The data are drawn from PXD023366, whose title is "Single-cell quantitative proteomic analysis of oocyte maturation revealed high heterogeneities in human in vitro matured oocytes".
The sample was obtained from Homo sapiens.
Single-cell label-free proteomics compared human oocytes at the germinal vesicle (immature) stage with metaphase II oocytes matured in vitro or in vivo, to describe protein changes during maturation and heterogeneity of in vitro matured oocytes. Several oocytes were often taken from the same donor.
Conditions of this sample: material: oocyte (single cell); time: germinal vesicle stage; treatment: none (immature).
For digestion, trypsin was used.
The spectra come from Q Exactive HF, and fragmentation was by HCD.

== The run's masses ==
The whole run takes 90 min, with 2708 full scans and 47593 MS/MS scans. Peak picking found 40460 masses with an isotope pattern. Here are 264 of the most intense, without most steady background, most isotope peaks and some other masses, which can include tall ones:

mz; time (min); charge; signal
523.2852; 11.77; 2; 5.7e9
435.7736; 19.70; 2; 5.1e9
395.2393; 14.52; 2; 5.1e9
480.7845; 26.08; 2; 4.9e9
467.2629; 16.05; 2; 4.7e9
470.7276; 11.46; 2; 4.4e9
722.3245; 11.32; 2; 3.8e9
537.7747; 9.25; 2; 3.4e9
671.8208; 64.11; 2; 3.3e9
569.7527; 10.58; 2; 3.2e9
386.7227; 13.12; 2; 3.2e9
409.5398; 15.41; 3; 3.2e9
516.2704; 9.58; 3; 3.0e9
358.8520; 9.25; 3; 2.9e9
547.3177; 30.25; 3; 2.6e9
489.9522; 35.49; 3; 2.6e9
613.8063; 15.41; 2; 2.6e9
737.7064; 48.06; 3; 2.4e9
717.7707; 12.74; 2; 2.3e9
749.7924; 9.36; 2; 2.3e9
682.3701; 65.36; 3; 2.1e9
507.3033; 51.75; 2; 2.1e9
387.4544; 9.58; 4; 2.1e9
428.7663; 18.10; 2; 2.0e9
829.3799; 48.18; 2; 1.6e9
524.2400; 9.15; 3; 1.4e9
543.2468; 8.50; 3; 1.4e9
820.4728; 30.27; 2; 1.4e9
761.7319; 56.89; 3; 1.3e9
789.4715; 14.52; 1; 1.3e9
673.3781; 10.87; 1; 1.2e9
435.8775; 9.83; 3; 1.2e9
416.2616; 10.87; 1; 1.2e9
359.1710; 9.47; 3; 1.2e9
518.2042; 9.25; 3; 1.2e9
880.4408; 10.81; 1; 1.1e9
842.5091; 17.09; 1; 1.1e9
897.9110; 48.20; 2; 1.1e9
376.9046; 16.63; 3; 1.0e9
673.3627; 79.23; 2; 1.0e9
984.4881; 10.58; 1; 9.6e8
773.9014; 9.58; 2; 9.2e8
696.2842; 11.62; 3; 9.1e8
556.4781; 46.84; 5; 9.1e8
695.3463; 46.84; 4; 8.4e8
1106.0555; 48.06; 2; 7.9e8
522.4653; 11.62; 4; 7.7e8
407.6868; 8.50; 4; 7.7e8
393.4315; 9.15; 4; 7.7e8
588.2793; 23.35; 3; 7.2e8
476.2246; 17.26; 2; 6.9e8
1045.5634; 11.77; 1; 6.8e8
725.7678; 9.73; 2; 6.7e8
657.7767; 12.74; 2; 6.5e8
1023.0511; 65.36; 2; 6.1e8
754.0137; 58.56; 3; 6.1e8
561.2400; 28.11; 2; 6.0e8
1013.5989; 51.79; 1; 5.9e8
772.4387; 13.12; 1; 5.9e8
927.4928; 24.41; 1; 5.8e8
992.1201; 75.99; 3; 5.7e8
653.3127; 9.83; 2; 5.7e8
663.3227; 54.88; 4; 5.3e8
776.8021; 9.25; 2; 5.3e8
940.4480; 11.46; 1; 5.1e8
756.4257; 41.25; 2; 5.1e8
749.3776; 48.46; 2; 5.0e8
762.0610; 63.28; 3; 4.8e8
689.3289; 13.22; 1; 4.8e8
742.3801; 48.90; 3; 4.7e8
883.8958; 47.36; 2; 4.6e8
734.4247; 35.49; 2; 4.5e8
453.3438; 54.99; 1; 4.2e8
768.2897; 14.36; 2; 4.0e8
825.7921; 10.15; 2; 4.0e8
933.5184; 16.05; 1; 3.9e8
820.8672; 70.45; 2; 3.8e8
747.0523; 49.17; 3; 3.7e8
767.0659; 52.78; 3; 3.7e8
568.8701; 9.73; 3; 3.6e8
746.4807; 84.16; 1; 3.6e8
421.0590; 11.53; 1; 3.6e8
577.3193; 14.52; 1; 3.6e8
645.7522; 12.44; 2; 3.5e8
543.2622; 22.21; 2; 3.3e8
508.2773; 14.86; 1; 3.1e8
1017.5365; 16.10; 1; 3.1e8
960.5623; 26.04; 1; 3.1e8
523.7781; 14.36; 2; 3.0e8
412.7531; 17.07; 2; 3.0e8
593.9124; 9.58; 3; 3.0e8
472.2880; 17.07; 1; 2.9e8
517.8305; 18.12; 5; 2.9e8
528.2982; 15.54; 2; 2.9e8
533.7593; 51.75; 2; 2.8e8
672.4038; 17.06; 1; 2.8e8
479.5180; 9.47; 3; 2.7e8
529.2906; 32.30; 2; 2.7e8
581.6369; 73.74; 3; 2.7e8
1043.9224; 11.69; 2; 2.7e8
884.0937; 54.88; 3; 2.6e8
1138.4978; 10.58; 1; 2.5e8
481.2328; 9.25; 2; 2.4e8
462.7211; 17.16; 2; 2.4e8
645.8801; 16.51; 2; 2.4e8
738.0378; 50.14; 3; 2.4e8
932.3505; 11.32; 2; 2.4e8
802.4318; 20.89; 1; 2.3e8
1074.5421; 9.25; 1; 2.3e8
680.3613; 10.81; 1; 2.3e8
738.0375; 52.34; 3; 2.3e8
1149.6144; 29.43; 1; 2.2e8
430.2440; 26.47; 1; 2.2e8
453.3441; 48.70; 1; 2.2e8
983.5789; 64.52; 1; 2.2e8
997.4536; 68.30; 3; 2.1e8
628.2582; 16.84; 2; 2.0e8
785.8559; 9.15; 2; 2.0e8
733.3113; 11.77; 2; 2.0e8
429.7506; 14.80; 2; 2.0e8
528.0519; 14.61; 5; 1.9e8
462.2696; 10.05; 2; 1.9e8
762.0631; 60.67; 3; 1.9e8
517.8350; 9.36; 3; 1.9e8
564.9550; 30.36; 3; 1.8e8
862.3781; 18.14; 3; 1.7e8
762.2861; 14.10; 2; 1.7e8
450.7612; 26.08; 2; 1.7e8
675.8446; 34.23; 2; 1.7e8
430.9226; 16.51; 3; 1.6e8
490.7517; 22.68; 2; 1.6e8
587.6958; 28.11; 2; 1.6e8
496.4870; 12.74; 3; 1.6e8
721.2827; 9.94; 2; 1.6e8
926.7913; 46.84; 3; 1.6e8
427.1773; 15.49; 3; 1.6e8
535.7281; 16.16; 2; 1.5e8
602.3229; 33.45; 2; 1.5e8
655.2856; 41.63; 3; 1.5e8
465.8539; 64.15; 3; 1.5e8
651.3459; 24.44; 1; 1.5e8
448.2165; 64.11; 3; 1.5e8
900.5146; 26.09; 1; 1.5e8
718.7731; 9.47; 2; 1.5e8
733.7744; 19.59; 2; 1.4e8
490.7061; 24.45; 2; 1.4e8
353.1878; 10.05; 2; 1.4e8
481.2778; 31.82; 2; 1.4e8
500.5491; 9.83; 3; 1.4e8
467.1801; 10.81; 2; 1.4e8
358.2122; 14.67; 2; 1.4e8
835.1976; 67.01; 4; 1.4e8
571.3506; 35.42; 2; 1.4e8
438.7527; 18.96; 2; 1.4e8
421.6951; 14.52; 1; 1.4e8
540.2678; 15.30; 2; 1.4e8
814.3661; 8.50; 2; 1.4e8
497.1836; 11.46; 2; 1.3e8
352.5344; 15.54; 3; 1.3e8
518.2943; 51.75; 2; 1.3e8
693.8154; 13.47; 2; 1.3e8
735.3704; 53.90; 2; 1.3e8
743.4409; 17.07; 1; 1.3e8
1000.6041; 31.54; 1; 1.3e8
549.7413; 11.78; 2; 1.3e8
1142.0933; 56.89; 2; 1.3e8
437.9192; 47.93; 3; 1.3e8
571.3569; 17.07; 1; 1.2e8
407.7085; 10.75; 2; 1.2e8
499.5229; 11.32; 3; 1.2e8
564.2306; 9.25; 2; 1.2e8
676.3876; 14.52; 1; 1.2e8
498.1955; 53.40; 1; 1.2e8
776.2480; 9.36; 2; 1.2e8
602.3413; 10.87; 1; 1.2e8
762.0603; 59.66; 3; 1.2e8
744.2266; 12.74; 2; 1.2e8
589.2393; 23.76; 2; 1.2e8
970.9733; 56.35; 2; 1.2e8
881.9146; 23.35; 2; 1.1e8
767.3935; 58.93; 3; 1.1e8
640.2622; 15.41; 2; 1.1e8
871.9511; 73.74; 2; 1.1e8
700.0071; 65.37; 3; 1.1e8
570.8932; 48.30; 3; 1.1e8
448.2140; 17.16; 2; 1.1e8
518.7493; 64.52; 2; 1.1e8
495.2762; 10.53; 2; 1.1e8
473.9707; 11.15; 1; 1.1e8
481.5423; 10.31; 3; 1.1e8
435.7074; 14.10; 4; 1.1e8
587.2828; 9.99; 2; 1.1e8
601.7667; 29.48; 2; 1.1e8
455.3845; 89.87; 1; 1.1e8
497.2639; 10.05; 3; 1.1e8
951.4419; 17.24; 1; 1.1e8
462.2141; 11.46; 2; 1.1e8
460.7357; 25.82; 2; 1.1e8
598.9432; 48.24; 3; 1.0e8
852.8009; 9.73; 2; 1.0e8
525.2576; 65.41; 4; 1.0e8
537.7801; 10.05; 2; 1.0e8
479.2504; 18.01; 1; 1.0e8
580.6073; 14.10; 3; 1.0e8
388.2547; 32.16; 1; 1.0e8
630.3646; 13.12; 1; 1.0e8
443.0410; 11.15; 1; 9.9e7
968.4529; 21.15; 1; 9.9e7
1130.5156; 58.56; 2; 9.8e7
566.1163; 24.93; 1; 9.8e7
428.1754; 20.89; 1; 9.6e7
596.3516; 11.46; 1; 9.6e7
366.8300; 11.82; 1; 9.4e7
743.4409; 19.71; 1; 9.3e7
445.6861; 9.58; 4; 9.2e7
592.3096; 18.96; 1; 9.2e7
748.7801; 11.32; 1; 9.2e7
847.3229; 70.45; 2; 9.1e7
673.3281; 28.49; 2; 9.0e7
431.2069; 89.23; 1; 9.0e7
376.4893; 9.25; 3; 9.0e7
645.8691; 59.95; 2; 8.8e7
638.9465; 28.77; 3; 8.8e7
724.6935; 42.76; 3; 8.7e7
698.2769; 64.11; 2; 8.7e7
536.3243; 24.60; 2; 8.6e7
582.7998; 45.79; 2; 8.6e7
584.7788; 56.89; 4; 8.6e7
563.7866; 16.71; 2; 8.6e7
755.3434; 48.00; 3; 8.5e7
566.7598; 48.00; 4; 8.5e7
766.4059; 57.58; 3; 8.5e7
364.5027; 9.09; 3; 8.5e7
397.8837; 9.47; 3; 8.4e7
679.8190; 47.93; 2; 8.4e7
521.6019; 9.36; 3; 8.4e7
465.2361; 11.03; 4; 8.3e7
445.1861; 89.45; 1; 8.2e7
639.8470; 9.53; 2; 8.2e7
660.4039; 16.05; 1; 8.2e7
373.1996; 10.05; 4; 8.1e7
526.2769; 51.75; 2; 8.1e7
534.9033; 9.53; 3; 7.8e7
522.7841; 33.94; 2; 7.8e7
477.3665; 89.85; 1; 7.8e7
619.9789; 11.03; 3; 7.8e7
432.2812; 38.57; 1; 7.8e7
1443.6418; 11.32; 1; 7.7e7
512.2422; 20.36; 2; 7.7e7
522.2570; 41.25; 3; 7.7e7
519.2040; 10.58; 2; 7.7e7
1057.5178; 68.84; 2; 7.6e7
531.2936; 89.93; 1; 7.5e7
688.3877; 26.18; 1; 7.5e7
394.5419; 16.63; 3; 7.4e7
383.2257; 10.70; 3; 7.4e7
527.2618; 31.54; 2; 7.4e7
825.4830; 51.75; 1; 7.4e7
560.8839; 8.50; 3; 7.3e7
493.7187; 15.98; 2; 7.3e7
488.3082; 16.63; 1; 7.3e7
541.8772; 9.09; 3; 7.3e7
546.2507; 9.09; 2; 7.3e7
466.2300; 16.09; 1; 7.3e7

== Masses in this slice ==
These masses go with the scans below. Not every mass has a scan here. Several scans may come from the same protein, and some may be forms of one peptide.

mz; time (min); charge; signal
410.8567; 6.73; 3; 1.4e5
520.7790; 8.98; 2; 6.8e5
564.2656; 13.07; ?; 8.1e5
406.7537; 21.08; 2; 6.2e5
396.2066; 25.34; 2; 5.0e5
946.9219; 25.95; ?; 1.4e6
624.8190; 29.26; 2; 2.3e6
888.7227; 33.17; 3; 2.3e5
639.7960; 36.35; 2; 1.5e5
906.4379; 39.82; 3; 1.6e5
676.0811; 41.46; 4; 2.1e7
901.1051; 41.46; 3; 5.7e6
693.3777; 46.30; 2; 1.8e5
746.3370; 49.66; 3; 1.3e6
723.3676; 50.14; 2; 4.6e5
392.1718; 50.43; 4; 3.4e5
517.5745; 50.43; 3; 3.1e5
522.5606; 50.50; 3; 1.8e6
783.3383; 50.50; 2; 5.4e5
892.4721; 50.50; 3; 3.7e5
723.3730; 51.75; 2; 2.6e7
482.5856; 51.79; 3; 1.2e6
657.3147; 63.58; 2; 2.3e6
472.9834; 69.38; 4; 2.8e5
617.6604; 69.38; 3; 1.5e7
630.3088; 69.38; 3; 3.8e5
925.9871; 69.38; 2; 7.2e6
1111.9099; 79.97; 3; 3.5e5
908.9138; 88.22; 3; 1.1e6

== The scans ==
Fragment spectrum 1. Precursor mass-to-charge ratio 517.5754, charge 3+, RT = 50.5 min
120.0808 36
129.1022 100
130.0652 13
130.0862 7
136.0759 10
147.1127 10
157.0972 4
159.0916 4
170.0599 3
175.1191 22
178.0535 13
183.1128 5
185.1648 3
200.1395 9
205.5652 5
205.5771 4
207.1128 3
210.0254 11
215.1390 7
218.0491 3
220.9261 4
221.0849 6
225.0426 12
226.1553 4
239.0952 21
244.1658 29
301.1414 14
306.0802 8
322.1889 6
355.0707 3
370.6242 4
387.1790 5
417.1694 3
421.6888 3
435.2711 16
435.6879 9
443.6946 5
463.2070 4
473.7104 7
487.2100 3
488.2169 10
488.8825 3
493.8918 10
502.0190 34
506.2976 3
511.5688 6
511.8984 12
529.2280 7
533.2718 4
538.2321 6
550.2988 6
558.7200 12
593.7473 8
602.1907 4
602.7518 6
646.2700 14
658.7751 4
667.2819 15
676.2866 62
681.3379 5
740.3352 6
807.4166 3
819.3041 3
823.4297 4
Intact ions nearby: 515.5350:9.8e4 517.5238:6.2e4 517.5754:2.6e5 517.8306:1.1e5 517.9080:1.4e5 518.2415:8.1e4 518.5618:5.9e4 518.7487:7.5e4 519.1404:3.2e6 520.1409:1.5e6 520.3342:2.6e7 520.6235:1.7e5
Marked peaks: no assignments
Putative peptide: unassigned

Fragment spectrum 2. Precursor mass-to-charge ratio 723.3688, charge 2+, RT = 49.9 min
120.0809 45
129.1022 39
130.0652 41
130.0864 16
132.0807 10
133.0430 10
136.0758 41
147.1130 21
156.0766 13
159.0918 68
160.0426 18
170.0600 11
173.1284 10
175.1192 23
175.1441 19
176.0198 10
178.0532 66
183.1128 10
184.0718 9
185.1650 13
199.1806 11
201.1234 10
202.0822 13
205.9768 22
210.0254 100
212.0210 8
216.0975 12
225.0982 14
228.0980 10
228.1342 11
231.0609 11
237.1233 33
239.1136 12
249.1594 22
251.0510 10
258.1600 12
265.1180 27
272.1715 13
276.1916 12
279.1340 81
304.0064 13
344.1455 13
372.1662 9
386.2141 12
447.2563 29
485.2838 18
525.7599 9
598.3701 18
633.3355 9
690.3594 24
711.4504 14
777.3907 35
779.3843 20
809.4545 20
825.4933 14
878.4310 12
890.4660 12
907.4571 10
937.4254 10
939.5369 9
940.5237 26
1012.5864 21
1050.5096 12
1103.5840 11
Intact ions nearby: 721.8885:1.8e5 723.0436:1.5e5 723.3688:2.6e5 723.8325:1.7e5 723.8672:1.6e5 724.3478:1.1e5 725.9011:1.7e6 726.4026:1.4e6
Marked peaks:
175.1192 → y1
272.1715 → y2
386.2141 → y3
485.2838 → y4
598.3701 → y5
711.4504 → y6
825.4933 → y7
939.5369 → y8
231.0609 → b2
344.1455 → b3
136.0758 → Imm-Y
Putative peptide: DDLYNNLIVNPR
Confidence: fairly confident

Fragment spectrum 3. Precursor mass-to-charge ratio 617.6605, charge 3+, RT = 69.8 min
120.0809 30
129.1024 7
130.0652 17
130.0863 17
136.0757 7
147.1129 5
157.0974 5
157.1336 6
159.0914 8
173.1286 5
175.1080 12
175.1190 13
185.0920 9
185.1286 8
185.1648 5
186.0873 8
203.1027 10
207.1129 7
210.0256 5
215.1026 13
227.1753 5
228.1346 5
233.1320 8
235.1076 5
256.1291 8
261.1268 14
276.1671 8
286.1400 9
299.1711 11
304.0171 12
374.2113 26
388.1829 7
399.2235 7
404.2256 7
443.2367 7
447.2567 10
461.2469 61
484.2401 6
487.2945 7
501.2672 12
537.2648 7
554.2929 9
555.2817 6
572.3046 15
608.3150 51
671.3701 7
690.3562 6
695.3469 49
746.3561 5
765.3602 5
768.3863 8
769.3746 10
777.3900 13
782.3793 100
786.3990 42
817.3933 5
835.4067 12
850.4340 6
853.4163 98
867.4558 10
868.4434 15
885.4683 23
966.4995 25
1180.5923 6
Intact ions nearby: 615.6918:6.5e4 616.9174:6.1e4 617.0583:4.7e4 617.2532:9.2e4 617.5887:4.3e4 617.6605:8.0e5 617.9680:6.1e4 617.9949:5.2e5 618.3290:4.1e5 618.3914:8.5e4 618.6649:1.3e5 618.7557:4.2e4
Marked peaks:
175.1190 → y1
276.1671 → y2
404.2256 → y3
461.2469 → y4
608.3150 → y5
695.3469 → y6
782.3793 → y7
853.4163 → y8
966.4995 → y9
1180.5923 → y11
203.1027 → b2
388.1829 → b4
501.2672 → b5
572.3046 → b6
671.3701 → b7
786.3990 → b8
885.4683 → b9
443.2367 → y4-H2O
765.3602 → y7-NH3
835.4067 → y8-H2O
185.0920 → b2-H2O
256.1291 → b3-H2O
484.2401 → b5-NH3
554.2929 → b6-H2O
555.2817 → b6-NH3
768.3863 → b8-H2O
769.3746 → b8-NH3
867.4558 → b9-H2O
868.4434 → b9-NH3
175.1080 → a2
157.1336 → int LA-CO
185.1286 → int LA
186.0873 → int AN
207.1129 → int SF-CO
215.1026 → int VD
228.1346 → int NL
235.1076 → int SF
286.1400 → int AVD
299.1711 → int ANL
399.2235 → int LAVD
120.0809 → Imm-F
Putative peptide: TTANLAVDVIASSFGQTR
Confidence: confident

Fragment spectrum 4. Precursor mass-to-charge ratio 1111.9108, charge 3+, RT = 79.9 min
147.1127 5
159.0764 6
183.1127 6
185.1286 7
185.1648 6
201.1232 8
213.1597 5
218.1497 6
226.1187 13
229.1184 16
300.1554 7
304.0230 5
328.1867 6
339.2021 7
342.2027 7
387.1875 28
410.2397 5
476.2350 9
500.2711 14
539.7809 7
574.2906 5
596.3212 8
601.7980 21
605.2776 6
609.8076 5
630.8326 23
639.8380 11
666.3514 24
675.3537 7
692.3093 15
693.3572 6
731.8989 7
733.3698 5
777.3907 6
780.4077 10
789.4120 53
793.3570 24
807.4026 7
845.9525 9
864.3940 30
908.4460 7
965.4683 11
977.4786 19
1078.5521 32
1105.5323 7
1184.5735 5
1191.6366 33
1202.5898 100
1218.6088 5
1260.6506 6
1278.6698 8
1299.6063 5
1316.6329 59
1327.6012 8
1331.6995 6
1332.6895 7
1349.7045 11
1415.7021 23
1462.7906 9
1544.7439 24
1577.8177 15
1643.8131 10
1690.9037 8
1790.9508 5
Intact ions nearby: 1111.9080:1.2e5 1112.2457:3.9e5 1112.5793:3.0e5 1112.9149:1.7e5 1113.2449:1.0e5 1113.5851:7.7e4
Marked peaks:
147.1127 → y1
218.1497 → y2
476.2350 → y4
605.2776 → y5
692.3093 → y6
793.3570 → y7
864.3940 → y8
977.4786 → y9
1105.5323 → y10
1202.5898 → y11
601.7980 → y11 2+
1316.6329 → y12
1415.7021 → y13
1544.7439 → y14
1643.8131 → y15
185.1286 → b2
693.3572 → b6
807.4026 → b7
908.4460 → b8
965.4683 → b9
1078.5521 → b10
539.7809 → b10 2+
1191.6366 → b11
596.3212 → b11 2+
1278.6698 → b12
639.8380 → b12 2+
1349.7045 → b13
675.3537 → b13 2+
1462.7906 → b14
731.8989 → b14 2+
1577.8177 → b15
789.4120 → b15 2+
1690.9037 → b16
845.9525 → b16 2+
201.1232 → y2-NH3
1184.5735 → y11-H2O
1299.6063 → y12-NH3
1260.6506 → b12-H2O
630.8326 → b12-H2O 2+
1331.6995 → b13-H2O
1332.6895 → b13-NH3
666.3514 → b13-H2O 2+
780.4077 → b15-H2O 2+
159.0764 → int TG
185.1648 → int LV-CO
213.1597 → int LV
226.1187 → int PQ
229.1184 → int LD
300.1554 → int ALD
328.1867 → int DLV
339.2021 → int PQL
342.2027 → int LDL
387.1875 → int SALD
410.2397 → int PQLA
Putative peptide: IAEEIHNTGLLSALDLVEVNPQLATSEEEAK
Confidence: confident

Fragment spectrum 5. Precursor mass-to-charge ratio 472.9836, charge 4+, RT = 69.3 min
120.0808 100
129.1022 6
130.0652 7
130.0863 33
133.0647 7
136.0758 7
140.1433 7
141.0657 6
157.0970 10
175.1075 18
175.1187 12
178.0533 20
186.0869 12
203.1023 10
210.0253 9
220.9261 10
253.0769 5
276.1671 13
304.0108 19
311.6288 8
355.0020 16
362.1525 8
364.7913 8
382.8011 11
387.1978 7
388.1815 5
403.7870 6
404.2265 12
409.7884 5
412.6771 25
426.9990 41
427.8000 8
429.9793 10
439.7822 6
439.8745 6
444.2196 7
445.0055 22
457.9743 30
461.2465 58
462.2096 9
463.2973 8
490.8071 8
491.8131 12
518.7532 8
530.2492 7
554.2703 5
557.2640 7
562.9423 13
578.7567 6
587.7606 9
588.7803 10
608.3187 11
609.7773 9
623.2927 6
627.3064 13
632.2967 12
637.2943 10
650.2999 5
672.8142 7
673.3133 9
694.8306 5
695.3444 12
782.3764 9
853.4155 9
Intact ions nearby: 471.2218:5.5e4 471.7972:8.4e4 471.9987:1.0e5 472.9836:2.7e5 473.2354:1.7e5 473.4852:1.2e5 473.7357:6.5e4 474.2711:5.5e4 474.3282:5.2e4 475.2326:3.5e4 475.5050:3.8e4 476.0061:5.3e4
Relative to scan 3, the neutral mass is about 37.95 Da heavier. The peaks in common include scan 3's y1, y2, y3, y4, y5, y6, y7 and y8.
Marked peaks:
175.1187 → y1
276.1671 → y2
404.2265 → y3
461.2465 → y4
608.3187 → y5
695.3444 → y6
782.3764 → y7
853.4155 → y8
609.7773 → y11 2+
694.8306 → y13 2+
203.1023 → b2
388.1815 → b4
387.1978 → y3-NH3
444.2196 → y4-NH3
650.2999 → y12-H2O 2+
175.1075 → a2
120.0808 → Imm-F
Putative peptide: TTANLAVDVIASSFGQTR, carrying a calcium ion in place of two protons (+37.947 Da) at an undetermined site
Confidence: fairly confident

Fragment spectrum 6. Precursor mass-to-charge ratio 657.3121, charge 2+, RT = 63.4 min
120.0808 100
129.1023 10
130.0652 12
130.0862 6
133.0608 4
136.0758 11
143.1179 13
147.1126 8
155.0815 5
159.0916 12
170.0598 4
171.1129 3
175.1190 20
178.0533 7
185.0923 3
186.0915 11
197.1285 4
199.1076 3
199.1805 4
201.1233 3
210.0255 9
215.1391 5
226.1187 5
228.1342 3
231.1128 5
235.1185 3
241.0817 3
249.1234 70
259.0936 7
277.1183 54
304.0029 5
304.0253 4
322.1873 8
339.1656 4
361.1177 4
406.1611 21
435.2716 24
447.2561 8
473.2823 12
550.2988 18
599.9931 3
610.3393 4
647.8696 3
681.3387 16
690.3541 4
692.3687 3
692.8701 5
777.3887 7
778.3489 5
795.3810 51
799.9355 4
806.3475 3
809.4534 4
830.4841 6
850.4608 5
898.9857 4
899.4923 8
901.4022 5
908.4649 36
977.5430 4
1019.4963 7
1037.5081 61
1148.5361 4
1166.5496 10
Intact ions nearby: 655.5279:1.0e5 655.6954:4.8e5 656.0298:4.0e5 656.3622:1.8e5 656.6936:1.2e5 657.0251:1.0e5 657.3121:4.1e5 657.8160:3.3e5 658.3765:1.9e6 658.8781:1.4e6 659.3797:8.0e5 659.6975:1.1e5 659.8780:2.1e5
Marked peaks:
175.1190 → y1
322.1873 → y2
435.2716 → y3
550.2988 → y4
681.3387 → y5
795.3810 → y6
908.4649 → y7
1037.5081 → y8
1166.5496 → y9
277.1183 → b2
406.1611 → b3
778.3489 → y6-NH3
1019.4963 → y8-H2O
1148.5361 → y9-H2O
249.1234 → a2
228.1342 → int LN
241.0817 → int EE-H2O
259.0936 → int EE
361.1177 → int NMD
120.0808 → Imm-F
Putative peptide: FEELNMDLFR
Confidence: confident

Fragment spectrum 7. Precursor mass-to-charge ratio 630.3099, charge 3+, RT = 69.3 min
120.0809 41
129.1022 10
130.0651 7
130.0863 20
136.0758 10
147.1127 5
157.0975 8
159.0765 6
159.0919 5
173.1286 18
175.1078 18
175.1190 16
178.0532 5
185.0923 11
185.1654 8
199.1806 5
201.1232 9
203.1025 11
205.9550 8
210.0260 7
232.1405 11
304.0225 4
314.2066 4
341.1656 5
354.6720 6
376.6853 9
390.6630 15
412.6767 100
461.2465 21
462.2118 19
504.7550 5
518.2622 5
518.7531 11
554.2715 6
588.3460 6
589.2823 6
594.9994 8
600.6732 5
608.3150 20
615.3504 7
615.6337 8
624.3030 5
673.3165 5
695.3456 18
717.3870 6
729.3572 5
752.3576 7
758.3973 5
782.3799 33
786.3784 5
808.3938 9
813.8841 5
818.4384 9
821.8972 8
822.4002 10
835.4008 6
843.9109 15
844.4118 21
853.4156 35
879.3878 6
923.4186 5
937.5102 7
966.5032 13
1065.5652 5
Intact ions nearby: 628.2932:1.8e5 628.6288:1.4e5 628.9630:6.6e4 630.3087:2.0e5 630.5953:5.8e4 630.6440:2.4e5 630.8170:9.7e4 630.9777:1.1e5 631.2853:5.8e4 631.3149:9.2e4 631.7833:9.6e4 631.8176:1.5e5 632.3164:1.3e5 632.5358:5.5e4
Same neutral mass as scan 5, in a different charge state and at about the same time. Recurring here: scan 5's b2, y1, y4, y5, y6, y7 and y8.
Marked peaks:
175.1190 → y1
461.2465 → y4
608.3150 → y5
695.3456 → y6
782.3799 → y7
853.4156 → y8
966.5032 → y9
1065.5652 → y10
808.3938 → y15 2+
843.9109 → y16 2+
203.1025 → b2
923.4186 → b9
835.4008 → y8-H2O
185.0923 → b2-H2O
175.1078 → a2
624.3030 → p-H2O 3+
120.0809 → Imm-F
844.4118 → y16 2+ iso1
Putative peptide: TTANLAVDVIASSFGQTR with a calcium ion in place of two protons (+37.947 Da) (unlocalised)
Confidence: fairly confident

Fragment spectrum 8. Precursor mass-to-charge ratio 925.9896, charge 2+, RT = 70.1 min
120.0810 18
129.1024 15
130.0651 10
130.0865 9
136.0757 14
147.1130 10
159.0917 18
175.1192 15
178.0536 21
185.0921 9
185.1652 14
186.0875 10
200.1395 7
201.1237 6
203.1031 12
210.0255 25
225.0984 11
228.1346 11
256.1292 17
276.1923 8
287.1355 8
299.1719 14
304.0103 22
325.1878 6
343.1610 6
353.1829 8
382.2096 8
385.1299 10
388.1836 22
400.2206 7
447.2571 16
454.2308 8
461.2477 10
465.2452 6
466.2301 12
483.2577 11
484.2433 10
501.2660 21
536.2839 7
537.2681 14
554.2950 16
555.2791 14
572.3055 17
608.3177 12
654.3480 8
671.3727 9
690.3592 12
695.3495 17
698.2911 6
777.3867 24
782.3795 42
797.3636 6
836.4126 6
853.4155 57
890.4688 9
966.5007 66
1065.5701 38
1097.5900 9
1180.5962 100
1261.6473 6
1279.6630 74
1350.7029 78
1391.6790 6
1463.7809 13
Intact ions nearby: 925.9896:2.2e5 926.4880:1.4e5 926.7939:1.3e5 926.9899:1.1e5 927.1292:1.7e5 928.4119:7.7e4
The same neutral mass as scan 3, in a different charge state and at about the same time. The peaks in common include that scan's y1, y4, y5, y6, y7, y8, y9 and y11.
Marked peaks:
175.1192 → y1
461.2477 → y4
608.3177 → y5
695.3495 → y6
782.3795 → y7
853.4155 → y8
966.5007 → y9
1065.5701 → y10
1180.5962 → y11
1279.6630 → y12
1350.7029 → y13
1463.7809 → y14
203.1031 → b2
388.1836 → b4
501.2660 → b5
572.3055 → b6
671.3727 → b7
1261.6473 → y12-H2O
185.0921 → b2-H2O
256.1292 → b3-H2O
483.2577 → b5-H2O
484.2433 → b5-NH3
554.2950 → b6-H2O
555.2791 → b6-NH3
654.3480 → b7-NH3
186.0875 → int AN
200.1395 → int NL-CO
228.1346 → int NL
287.1355 → int TAN
299.1719 → int ANL
400.2206 → int TANL
120.0810 → Imm-F
Putative peptide: TTANLAVDVIASSFGQTR
Confidence: confident

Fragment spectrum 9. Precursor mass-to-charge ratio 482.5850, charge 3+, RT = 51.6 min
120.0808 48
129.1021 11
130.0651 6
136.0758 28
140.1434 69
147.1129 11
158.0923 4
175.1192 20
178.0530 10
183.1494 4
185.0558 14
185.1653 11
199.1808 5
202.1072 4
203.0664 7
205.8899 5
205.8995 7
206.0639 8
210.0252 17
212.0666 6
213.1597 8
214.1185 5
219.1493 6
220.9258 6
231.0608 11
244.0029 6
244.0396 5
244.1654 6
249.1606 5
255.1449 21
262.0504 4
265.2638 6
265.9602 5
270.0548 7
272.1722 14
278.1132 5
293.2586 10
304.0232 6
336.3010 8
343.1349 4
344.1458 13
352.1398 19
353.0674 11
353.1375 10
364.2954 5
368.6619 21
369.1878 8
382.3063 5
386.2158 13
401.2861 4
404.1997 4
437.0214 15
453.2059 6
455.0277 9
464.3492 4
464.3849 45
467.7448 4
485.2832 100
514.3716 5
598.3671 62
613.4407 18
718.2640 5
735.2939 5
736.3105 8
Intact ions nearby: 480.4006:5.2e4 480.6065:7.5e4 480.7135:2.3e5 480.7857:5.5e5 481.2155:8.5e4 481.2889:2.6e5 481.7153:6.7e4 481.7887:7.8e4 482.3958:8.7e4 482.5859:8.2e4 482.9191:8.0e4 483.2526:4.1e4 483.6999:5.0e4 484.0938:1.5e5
The same neutral mass as scan 2, at another charge, but 2 min later. Shared peaks include scan 2's b2, b3, y1, y2, y3, y4 and y5.
Marked peaks:
175.1192 → y1
272.1722 → y2
386.2158 → y3
485.2832 → y4
598.3671 → y5
231.0608 → b2
344.1458 → b3
735.2939 → b6
158.0923 → y1-NH3
255.1449 → y2-NH3
369.1878 → y3-NH3
718.2640 → b6-NH3
203.0664 → a2
136.0758 → Imm-Y
Putative peptide: DDLYNNLIVNPR
Confidence: confident

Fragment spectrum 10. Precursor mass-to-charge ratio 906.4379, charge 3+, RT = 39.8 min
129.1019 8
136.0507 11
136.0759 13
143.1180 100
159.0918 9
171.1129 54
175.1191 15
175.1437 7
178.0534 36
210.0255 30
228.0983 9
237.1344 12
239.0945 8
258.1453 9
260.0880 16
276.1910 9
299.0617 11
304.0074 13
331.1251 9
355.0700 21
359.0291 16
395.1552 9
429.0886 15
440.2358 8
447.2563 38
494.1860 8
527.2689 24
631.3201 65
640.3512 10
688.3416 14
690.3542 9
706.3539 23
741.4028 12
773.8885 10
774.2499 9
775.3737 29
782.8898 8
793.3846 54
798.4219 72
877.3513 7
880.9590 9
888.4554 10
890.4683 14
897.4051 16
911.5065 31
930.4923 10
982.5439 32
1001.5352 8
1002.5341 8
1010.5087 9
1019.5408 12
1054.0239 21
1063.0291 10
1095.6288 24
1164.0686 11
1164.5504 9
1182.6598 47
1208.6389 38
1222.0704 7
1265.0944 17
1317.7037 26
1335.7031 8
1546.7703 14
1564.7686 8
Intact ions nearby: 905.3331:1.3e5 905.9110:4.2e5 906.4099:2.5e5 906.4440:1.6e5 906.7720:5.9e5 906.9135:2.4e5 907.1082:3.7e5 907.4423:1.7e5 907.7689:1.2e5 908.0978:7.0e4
Marked peaks:
175.1191 → y1
440.2358 → y4
527.2689 → y5
640.3512 → y6
741.4028 → y7
798.4219 → y8
911.5065 → y9
982.5439 → y10
1095.6288 → y11
1182.6598 → y12
1335.7031 → y13
782.8898 → y16 2+
1063.0291 → y21 2+
171.1129 → b2
258.1453 → b3
447.2563 → y9-H2O 2+
1317.7037 → y13-H2O
1546.7703 → y16-H2O
773.8885 → y16-H2O 2+
880.9590 → y18-H2O 2+
930.4923 → y19-H2O 2+
1010.5087 → y20-H2O 2+
1054.0239 → y21-H2O 2+
1164.0686 → y23-H2O 2+
1164.5504 → y23-NH3 2+
1222.0704 → y24-NH3 2+
1265.0944 → y25-H2O 2+
143.1180 → a2
260.0880 → int SDG
136.0759 → Imm-Y
Putative peptide: AVSDGYSC[+57.0215]VTLGGDH[+15.9949]SLAIGTISGHAR
Confidence: fairly confident

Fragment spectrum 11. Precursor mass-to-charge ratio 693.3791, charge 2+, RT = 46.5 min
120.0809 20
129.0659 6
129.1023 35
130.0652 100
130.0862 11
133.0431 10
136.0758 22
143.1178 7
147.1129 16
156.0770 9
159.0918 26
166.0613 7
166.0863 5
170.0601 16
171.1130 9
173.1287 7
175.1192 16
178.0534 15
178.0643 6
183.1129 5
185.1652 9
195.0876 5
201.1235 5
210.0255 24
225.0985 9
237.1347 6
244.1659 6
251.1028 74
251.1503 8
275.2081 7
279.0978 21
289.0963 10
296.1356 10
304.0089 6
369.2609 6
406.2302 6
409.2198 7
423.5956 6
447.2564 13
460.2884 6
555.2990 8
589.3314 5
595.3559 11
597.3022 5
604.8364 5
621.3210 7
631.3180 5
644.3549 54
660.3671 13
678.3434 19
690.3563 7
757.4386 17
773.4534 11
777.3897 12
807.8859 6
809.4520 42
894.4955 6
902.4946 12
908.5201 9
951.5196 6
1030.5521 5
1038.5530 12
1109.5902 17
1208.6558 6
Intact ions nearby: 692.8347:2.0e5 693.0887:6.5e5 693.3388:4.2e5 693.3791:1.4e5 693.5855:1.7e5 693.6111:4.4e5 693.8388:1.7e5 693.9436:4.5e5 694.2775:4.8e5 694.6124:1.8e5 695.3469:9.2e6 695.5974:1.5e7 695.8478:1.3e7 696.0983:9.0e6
Marked peaks:
175.1192 → y1
460.2884 → y4
589.3314 → y5
660.3671 → y6
773.4534 → y7
902.4946 → y8
1030.5521 → y9
171.1130 → b2
143.1178 → a2
Putative peptide: GLANQELAEVVSR
Confidence: fairly confident

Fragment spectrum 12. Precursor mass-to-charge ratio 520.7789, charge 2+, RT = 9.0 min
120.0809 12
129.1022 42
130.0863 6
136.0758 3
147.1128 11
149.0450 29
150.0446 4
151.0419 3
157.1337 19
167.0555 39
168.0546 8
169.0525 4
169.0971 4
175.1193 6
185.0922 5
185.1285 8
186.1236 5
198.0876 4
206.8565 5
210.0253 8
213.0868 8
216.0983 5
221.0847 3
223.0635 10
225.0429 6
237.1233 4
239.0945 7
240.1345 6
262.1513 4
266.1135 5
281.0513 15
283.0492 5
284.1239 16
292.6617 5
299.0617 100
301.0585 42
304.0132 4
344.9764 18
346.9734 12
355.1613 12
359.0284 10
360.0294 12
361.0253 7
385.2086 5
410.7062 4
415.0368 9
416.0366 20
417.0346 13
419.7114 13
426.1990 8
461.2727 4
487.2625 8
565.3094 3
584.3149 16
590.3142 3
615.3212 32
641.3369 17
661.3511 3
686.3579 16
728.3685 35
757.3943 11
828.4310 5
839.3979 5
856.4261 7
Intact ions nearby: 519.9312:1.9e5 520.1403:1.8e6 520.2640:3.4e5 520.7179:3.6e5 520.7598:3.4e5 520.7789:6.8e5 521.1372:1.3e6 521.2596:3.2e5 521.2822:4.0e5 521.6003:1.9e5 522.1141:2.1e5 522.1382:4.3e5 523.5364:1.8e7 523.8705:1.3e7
Marked peaks:
175.1193 → y1
262.1513 → y2
487.2625 → y4
584.3149 → y5
292.6617 → y5 2+
641.3369 → y6
728.3685 → y7
856.4261 → y8
185.1285 → b2
839.3979 → y8-NH3
419.7114 → y8-H2O 2+
157.1337 → a2
Putative peptide: ALQSGPPQSR
Confidence: confident

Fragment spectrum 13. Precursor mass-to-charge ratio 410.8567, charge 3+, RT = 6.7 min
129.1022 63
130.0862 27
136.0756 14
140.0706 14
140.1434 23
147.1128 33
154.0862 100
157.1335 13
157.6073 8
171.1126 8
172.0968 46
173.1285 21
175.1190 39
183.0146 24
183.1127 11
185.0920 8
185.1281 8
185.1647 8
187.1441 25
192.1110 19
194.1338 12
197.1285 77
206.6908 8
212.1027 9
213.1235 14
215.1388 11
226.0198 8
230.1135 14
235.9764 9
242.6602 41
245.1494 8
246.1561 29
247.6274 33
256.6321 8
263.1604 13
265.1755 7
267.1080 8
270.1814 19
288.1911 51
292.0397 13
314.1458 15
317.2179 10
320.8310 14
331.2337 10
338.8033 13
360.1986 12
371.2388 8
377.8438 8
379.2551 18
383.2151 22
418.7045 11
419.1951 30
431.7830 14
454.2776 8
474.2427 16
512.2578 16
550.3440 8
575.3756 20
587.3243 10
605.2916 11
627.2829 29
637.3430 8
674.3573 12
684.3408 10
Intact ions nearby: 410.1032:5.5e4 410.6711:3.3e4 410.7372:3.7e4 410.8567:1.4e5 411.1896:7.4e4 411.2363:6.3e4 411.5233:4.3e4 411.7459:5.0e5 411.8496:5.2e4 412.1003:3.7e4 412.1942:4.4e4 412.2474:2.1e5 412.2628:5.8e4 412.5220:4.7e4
Marked peaks:
175.1190 → y1
246.1561 → y2
383.2151 → y3
192.1110 → y3 2+
512.2578 → y4
256.6321 → y4 2+
627.2829 → y5
314.1458 → y5 2+
230.1135 → b2
247.6274 → y4-H2O 2+
418.7045 → y7-H2O 2+
419.1951 → y7-NH3 2+
212.1027 → b2-H2O
Putative peptide: QTM[+15.9949]QVDEHAR
Confidence: confident

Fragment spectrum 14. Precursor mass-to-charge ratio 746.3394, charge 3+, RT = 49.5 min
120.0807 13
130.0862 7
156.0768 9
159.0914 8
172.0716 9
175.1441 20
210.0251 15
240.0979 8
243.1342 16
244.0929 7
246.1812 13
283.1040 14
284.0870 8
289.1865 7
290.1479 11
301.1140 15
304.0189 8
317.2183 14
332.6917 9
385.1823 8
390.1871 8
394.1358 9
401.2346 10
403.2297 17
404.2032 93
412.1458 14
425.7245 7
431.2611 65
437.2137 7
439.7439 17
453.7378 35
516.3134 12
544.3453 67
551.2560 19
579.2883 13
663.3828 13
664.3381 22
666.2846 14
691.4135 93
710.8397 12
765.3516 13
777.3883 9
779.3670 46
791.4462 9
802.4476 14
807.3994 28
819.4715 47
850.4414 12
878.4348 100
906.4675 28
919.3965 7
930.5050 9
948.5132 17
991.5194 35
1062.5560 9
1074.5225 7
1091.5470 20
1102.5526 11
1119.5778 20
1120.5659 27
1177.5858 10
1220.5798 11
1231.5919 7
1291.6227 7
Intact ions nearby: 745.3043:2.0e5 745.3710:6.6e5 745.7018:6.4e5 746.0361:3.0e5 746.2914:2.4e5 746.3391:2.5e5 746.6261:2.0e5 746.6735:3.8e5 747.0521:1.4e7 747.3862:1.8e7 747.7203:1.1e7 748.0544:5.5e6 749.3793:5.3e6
Marked peaks:
246.1812 → y2
317.2183 → y3
850.4414 → y8
425.7245 → y8 2+
130.0862 → y1-NH3
Putative peptide: VSLYC[+57.0215]YDPTNDGTGEM[+15.9949]VAVK picked at isotope +2
Confidence: doubtful
Other candidates: SSPSHSTTSGETDPTTIFPC[+57.0215]K (doubtful)
More than one peptide fits the precursor and some of the fragments.

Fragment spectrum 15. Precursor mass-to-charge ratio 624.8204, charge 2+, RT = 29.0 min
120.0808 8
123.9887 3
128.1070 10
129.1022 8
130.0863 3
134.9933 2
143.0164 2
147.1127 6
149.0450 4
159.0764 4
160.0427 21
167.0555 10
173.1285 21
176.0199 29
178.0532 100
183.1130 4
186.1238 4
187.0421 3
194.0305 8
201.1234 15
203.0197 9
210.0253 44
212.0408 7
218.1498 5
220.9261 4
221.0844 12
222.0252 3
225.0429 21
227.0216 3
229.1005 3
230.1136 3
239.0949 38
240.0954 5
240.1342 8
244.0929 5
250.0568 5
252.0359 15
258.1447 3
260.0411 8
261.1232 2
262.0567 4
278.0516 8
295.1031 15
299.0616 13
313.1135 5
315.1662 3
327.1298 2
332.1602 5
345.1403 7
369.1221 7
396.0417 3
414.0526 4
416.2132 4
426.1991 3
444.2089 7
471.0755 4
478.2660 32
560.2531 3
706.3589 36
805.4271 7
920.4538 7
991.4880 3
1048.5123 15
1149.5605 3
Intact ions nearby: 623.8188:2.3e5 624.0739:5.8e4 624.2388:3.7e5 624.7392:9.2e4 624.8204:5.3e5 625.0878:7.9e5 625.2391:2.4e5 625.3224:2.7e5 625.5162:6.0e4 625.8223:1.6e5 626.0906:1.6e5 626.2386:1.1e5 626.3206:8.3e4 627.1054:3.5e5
Marked peaks:
147.1127 → y1
218.1498 → y2
478.2660 → y4
706.3589 → y6
805.4271 → y7
920.4538 → y8
991.4880 → y9
1048.5123 → y10
1149.5605 → y11
201.1234 → b2
258.1447 → b3
444.2089 → b5
129.1022 → y1-H2O
130.0863 → y1-NH3
183.1130 → b2-H2O
240.1342 → b3-H2O
426.1991 → b5-H2O
173.1285 → a2
416.2132 → a5
230.1136 → int TGA
244.0929 → int GAD
332.1602 → int PYA
345.1403 → int TGAD
560.2531 → int PMPYA
Putative peptide: VTGADVPMPYAK
Confidence: confident

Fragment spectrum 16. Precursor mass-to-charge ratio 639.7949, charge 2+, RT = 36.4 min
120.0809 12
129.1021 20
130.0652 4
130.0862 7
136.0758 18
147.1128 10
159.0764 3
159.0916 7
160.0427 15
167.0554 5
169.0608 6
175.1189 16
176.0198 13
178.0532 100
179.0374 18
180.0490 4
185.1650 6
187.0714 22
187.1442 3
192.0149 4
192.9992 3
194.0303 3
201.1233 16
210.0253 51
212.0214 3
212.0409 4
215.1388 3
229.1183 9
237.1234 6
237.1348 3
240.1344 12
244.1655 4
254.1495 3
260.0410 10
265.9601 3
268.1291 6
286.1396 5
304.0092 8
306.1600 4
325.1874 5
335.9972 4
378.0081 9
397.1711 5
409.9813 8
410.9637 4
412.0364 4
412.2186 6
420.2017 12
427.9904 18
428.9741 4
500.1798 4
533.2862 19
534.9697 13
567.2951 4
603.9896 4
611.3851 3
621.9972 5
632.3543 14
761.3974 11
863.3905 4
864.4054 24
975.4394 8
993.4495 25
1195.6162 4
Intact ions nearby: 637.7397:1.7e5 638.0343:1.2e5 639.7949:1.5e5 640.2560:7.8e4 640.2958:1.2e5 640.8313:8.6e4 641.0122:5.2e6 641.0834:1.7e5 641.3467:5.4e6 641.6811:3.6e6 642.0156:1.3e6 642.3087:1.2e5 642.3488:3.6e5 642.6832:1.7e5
Marked peaks:
175.1189 → y1
306.1600 → y2
420.2017 → y3
533.2862 → y4
632.3543 → y5
761.3974 → y6
864.4054 → y7
993.4495 → y8
187.0714 → b2
286.1396 → b3
975.4394 → y8-H2O
169.0608 → b2-H2O
268.1291 → b3-H2O
397.1711 → b4-H2O
500.1798 → b5-H2O
159.0764 → a2
Putative peptide: EGVECEVINMR
Confidence: confident

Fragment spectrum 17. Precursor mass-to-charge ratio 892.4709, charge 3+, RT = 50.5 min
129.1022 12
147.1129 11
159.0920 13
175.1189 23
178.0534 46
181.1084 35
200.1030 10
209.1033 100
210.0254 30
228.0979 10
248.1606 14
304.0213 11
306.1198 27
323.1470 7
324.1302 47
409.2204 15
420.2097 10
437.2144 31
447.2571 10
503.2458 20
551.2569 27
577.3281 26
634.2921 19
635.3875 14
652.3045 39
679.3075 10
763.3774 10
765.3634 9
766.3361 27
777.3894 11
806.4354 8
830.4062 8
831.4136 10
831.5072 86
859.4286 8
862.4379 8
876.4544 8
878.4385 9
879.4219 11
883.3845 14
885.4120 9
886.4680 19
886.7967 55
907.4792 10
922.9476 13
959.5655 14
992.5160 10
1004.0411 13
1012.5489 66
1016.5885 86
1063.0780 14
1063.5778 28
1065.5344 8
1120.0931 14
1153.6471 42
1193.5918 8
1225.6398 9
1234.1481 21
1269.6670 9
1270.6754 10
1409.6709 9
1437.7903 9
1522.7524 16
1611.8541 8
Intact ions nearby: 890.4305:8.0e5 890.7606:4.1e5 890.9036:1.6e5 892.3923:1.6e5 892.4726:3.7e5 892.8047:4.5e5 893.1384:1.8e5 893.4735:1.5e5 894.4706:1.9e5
Marked peaks:
175.1189 → y1
635.3875 → y5
831.5072 → y7
959.5655 → y8
1016.5885 → y9
1153.6471 → y10
577.3281 → y10 2+
1437.7903 → y13
1611.8541 → y15
806.4354 → y15 2+
907.4792 → y17 2+
1012.5489 → y19 2+
1063.0780 → y20 2+
1120.0931 → y21 2+
1234.1481 → y23 2+
1269.6670 → y24 2+
209.1033 → b2
324.1302 → b3
437.2144 → b4
551.2569 → b5
652.3045 → b6
862.4379 → b8
1409.6709 → b14
1522.7524 → b15
830.4062 → b16 2+
922.9476 → b18 2+
1004.0411 → y19-NH3 2+
1225.6398 → y23-NH3 2+
306.1198 → b3-H2O
634.2921 → b6-H2O
181.1084 → a2
409.2204 → a4
886.4680 → p-H2O 3+
886.7967 → p-NH3 3+
323.1470 → int HGQ
447.2571 → int VSFL
1063.5778 → y20 2+ iso1
Putative peptide: HADINTPLTTSSGNLHGQPVSFLLR
Confidence: confident

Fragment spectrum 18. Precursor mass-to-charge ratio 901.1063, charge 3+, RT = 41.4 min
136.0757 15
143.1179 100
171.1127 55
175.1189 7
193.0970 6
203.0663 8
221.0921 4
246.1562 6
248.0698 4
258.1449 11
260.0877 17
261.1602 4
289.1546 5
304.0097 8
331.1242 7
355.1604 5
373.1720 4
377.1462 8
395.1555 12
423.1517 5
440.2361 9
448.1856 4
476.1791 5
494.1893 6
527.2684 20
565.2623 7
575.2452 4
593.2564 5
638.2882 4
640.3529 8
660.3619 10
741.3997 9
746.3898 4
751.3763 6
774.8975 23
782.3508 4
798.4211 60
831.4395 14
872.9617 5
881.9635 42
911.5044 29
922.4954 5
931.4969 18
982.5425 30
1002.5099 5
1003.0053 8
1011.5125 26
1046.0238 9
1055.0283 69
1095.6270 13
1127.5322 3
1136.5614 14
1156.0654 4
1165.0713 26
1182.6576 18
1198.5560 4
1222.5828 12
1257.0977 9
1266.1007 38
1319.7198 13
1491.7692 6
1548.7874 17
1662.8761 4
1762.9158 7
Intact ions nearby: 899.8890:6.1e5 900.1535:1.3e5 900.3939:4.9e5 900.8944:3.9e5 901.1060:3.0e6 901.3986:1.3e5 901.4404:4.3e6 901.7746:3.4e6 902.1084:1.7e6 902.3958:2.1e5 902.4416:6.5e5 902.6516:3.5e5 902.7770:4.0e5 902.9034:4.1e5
Relative to scan 10, this peptide measures about 15.99 Da lighter. Shared peaks include that scan's y5, y6, y7, y8, y9, y10, y11 and y12. Moved by the same mass, divided by the ion's charge: that scan's y13 to 1319.7198, y16 2+ to 774.8975, y21 2+ to 1055.0283.
Marked peaks:
175.1189 → y1
246.1562 → y2
440.2361 → y4
527.2684 → y5
640.3529 → y6
741.3997 → y7
798.4211 → y8
911.5044 → y9
982.5425 → y10
1095.6270 → y11
1182.6576 → y12
1319.7198 → y13
660.3619 → y13 2+
1491.7692 → y15
746.3898 → y15 2+
1548.7874 → y16
774.8975 → y16 2+
831.4395 → y17 2+
1762.9158 → y18
881.9635 → y18 2+
931.4969 → y19 2+
1011.5125 → y20 2+
1055.0283 → y21 2+
1136.5614 → y22 2+
1165.0713 → y23 2+
1222.5828 → y24 2+
1266.1007 → y25 2+
171.1127 → b2
258.1449 → b3
373.1720 → b4
593.2564 → b6
872.9617 → y18-H2O 2+
922.4954 → y19-H2O 2+
1002.5099 → y20-H2O 2+
1003.0053 → y20-NH3 2+
1046.0238 → y21-H2O 2+
1156.0654 → y23-H2O 2+
1257.0977 → y25-H2O 2+
355.1604 → b4-H2O
575.2452 → b6-H2O
143.1179 → a2
565.2623 → a6
193.0970 → int GY-CO
203.0663 → int SD
221.0921 → int GY
248.0698 → int SC[+57.0215]
260.0877 → int SDG
423.1517 → int SDGY
448.1856 → int SC[+57.0215]VT
136.0757 → Imm-Y
Putative peptide: AVSDGYSC[+57.0215]VTLGGDHSLAIGTISGHAR
Confidence: confident

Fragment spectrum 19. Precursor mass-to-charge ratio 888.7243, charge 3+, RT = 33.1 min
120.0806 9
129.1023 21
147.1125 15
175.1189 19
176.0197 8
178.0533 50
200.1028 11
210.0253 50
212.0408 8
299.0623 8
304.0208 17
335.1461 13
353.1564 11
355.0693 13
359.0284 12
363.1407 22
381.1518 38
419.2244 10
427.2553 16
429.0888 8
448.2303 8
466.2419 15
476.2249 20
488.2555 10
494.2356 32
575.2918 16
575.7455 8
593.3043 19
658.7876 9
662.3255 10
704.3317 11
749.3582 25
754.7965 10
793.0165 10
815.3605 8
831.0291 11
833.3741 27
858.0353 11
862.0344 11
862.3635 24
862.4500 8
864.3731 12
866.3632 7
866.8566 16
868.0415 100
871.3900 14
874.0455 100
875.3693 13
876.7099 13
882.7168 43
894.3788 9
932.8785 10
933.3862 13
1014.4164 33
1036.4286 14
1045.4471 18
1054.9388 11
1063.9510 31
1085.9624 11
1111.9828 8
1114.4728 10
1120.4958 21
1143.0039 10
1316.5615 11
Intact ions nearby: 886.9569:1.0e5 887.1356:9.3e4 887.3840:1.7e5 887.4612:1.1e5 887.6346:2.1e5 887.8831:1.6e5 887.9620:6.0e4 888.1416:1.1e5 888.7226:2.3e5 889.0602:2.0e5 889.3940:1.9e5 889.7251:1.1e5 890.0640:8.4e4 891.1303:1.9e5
Marked peaks:
175.1189 → y1
488.2555 → y4
704.3317 → y6
833.3741 → y7
1045.4471 → y9
1316.5615 → y12
658.7876 → y12 2+
1036.4286 → y18 2+
1085.9624 → y19 2+
381.1518 → b4
494.2356 → b5
593.3043 → b6
575.7455 → b10 2+
815.3605 → y7-H2O
1114.4728 → y10-H2O
363.1407 → b4-H2O
476.2249 → b5-H2O
575.2918 → b6-H2O
353.1564 → a4
466.2419 → a5
882.7168 → p-H2O 3+
Putative peptide: EGGHIVYDQLPTPSSPDESENQAR plus a calcium ion in place of two protons (+37.947 Da), site not determined
Confidence: tentative

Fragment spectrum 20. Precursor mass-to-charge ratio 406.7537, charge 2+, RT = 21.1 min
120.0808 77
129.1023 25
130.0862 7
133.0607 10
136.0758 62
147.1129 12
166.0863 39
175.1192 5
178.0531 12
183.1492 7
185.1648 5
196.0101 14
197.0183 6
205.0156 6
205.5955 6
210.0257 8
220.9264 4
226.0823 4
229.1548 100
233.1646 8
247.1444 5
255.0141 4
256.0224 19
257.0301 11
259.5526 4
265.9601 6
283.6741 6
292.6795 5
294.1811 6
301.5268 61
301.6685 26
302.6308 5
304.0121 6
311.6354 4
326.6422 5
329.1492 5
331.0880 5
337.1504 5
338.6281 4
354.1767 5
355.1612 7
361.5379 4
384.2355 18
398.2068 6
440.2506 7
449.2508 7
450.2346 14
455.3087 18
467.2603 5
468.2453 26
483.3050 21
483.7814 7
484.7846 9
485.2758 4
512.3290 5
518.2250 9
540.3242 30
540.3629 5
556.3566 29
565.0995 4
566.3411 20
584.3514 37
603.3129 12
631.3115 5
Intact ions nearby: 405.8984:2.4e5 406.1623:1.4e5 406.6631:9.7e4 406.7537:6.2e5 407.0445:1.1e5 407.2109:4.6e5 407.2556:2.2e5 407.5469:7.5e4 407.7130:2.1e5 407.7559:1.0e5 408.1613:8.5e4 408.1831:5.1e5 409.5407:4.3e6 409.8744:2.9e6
Marked peaks:
229.1548 → y2
384.2355 → b3
483.3050 → b4
584.3514 → b5
292.6795 → b5 2+
566.3411 → b5-H2O
283.6741 → b5-H2O 2+
455.3087 → a4
556.3566 → a5
Putative peptide: RLNVTPL
Confidence: tentative

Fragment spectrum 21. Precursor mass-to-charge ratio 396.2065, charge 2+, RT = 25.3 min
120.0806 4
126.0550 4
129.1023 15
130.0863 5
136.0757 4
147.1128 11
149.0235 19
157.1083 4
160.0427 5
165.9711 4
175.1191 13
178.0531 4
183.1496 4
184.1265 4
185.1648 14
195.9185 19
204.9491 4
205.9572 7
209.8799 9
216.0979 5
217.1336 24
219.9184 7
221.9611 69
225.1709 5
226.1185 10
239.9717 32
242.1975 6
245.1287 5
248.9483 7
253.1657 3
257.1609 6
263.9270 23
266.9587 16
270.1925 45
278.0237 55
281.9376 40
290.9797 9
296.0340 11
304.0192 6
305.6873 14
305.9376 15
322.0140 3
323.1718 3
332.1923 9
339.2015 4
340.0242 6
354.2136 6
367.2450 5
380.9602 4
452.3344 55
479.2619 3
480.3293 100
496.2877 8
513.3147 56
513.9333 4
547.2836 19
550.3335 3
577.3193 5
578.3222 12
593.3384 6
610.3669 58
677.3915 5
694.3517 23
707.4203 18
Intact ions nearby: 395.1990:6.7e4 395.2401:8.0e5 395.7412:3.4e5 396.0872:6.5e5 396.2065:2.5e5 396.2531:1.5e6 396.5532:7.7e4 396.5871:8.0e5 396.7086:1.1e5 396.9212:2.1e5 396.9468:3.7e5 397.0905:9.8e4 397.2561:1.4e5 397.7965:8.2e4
Marked peaks:
147.1128 → y1
332.1923 → y3
547.2836 → y5
694.3517 → y6
245.1287 → b2
129.1023 → y1-H2O
130.0863 → y1-NH3
257.1609 → y2-H2O
217.1336 → a2
120.0806 → Imm-F
Putative peptide: PFSQGQK
Confidence: doubtful

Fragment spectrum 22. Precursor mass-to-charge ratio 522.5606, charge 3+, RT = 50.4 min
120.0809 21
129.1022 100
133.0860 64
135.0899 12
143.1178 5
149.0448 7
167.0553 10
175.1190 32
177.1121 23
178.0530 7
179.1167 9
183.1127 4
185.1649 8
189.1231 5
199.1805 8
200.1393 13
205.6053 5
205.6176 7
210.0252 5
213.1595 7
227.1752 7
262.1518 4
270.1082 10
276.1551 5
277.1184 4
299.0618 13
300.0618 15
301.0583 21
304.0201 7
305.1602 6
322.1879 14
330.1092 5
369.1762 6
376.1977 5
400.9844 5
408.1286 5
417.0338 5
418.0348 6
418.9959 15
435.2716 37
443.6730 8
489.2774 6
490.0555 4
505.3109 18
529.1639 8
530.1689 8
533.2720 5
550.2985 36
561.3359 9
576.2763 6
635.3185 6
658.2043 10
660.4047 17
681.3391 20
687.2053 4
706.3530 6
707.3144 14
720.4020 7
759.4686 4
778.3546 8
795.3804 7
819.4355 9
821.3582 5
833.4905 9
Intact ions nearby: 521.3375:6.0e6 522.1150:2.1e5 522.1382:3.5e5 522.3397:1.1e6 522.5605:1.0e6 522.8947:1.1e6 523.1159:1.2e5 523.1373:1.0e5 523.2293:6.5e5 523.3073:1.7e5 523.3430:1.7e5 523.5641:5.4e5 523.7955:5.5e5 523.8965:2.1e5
Relative to scan 6, the neutral mass is about 252.05 Da heavier. Shared peaks include scan 6's y1, y2, y3, y4, y5 and y6. Shifted by that mass: that scan's b2 to 529.1639 (b4 here), b3 to 658.2043 (b5 here).
Marked peaks:
175.1190 → y1
322.1879 → y2
435.2716 → y3
550.2985 → y4
681.3391 → y5
795.3804 → y6
200.1393 → b2
529.1639 → b4
658.2043 → b5
305.1602 → y2-NH3
533.2720 → y4-NH3
778.3546 → y6-NH3
183.1127 → b2-NH3
120.0809 → Imm-F
Putative peptide: AKFEELNMDLFR with an iron(III) ion in place of three protons (+52.911 Da) (unlocalised)
Confidence: fairly confident

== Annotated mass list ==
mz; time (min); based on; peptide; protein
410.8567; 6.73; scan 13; QTM[+15.9949]QVDEHAR; ACAA2
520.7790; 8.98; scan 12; ALQSGPPQSR; IGF2BP3
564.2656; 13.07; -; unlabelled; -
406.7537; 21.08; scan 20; RLNVTPL (uncertain); ACAT1, if the peptide is right
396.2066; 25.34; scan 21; PFSQGQK (only a guess); ARG2, if the peptide is right
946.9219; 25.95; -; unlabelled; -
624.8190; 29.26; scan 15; VTGADVPMPYAK; PDHB
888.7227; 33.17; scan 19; EGGHIVYDQLPTPSSPDESENQAR, carrying a calcium ion in place of two protons (+37.947 Da) at an undetermined site (only a guess); ARG2, if the peptide is right
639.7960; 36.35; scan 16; EGVECEVINMR; PDHB
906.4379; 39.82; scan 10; AVSDGYSC[+57.0215]VTLGGDH[+15.9949]SLAIGTISGHAR; ARG2
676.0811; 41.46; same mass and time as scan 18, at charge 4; AVSDGYSC[+57.0215]VTLGGDHSLAIGTISGHAR; ARG2
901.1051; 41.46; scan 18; AVSDGYSC[+57.0215]VTLGGDHSLAIGTISGHAR; ARG2
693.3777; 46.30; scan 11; GLANQELAEVVSR; ARG2
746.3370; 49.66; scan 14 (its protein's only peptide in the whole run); VSLYC[+57.0215]YDPTNDGTGEM[+15.9949]VAVK picked at isotope +2 (only a guess); TYK2, if the peptide is right (rests on one peptide)
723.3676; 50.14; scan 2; DDLYNNLIVNPR; ARG2
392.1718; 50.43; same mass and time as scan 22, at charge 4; AKFEELNMDLFR, carrying an iron(III) ion in place of three protons (+52.911 Da) at an undetermined site; HSPA5
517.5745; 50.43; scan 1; unlabelled; -
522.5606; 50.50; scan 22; AKFEELNMDLFR + an iron(III) ion in place of three protons (+52.911 Da) (site open); HSPA5
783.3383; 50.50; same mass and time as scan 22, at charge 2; AKFEELNMDLFR with an iron(III) ion in place of three protons (+52.911 Da) (unlocalised); HSPA5
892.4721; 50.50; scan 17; HADINTPLTTSSGNLHGQPVSFLLR; ARG2
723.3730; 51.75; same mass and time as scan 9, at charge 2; DDLYNNLIVNPR; ARG2
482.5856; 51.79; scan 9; DDLYNNLIVNPR; ARG2
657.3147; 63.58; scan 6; FEELNMDLFR; HSPA5
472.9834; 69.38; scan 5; TTANLAVDVIASSFGQTR with a calcium ion in place of two protons (+37.947 Da); the site is not settled; ARG2
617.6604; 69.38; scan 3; TTANLAVDVIASSFGQTR; ARG2
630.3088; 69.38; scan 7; TTANLAVDVIASSFGQTR + a calcium ion in place of two protons (+37.947 Da) (site open); ARG2
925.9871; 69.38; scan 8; TTANLAVDVIASSFGQTR; ARG2
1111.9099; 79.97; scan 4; IAEEIHNTGLLSALDLVEVNPQLATSEEEAK; ARG2
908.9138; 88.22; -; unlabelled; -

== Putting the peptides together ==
- Scans 2, 3, 4, 5, 7, 8, 9, 10, 11, 17 and 18: 6 peptides of Arginase-2, mitochondrial (ARG2, P78540). These scans cover residues 79-90, 93-132, 145-169 and 279-327 of its 354 residues. Scans 19 and 21 may belong here too.
- Scans 6 and 22: 2 peptides of Endoplasmic reticulum chaperone BiP (HSPA5, P11021). These scans cover residues 325-336 of its 654 residues.
- Scans 15 and 16: 2 peptides of Pyruvate dehydrogenase E1 component subunit beta, mitochondrial (PDHB, P11177). These scans cover residues 259-269 and 325-336 of its 359 residues.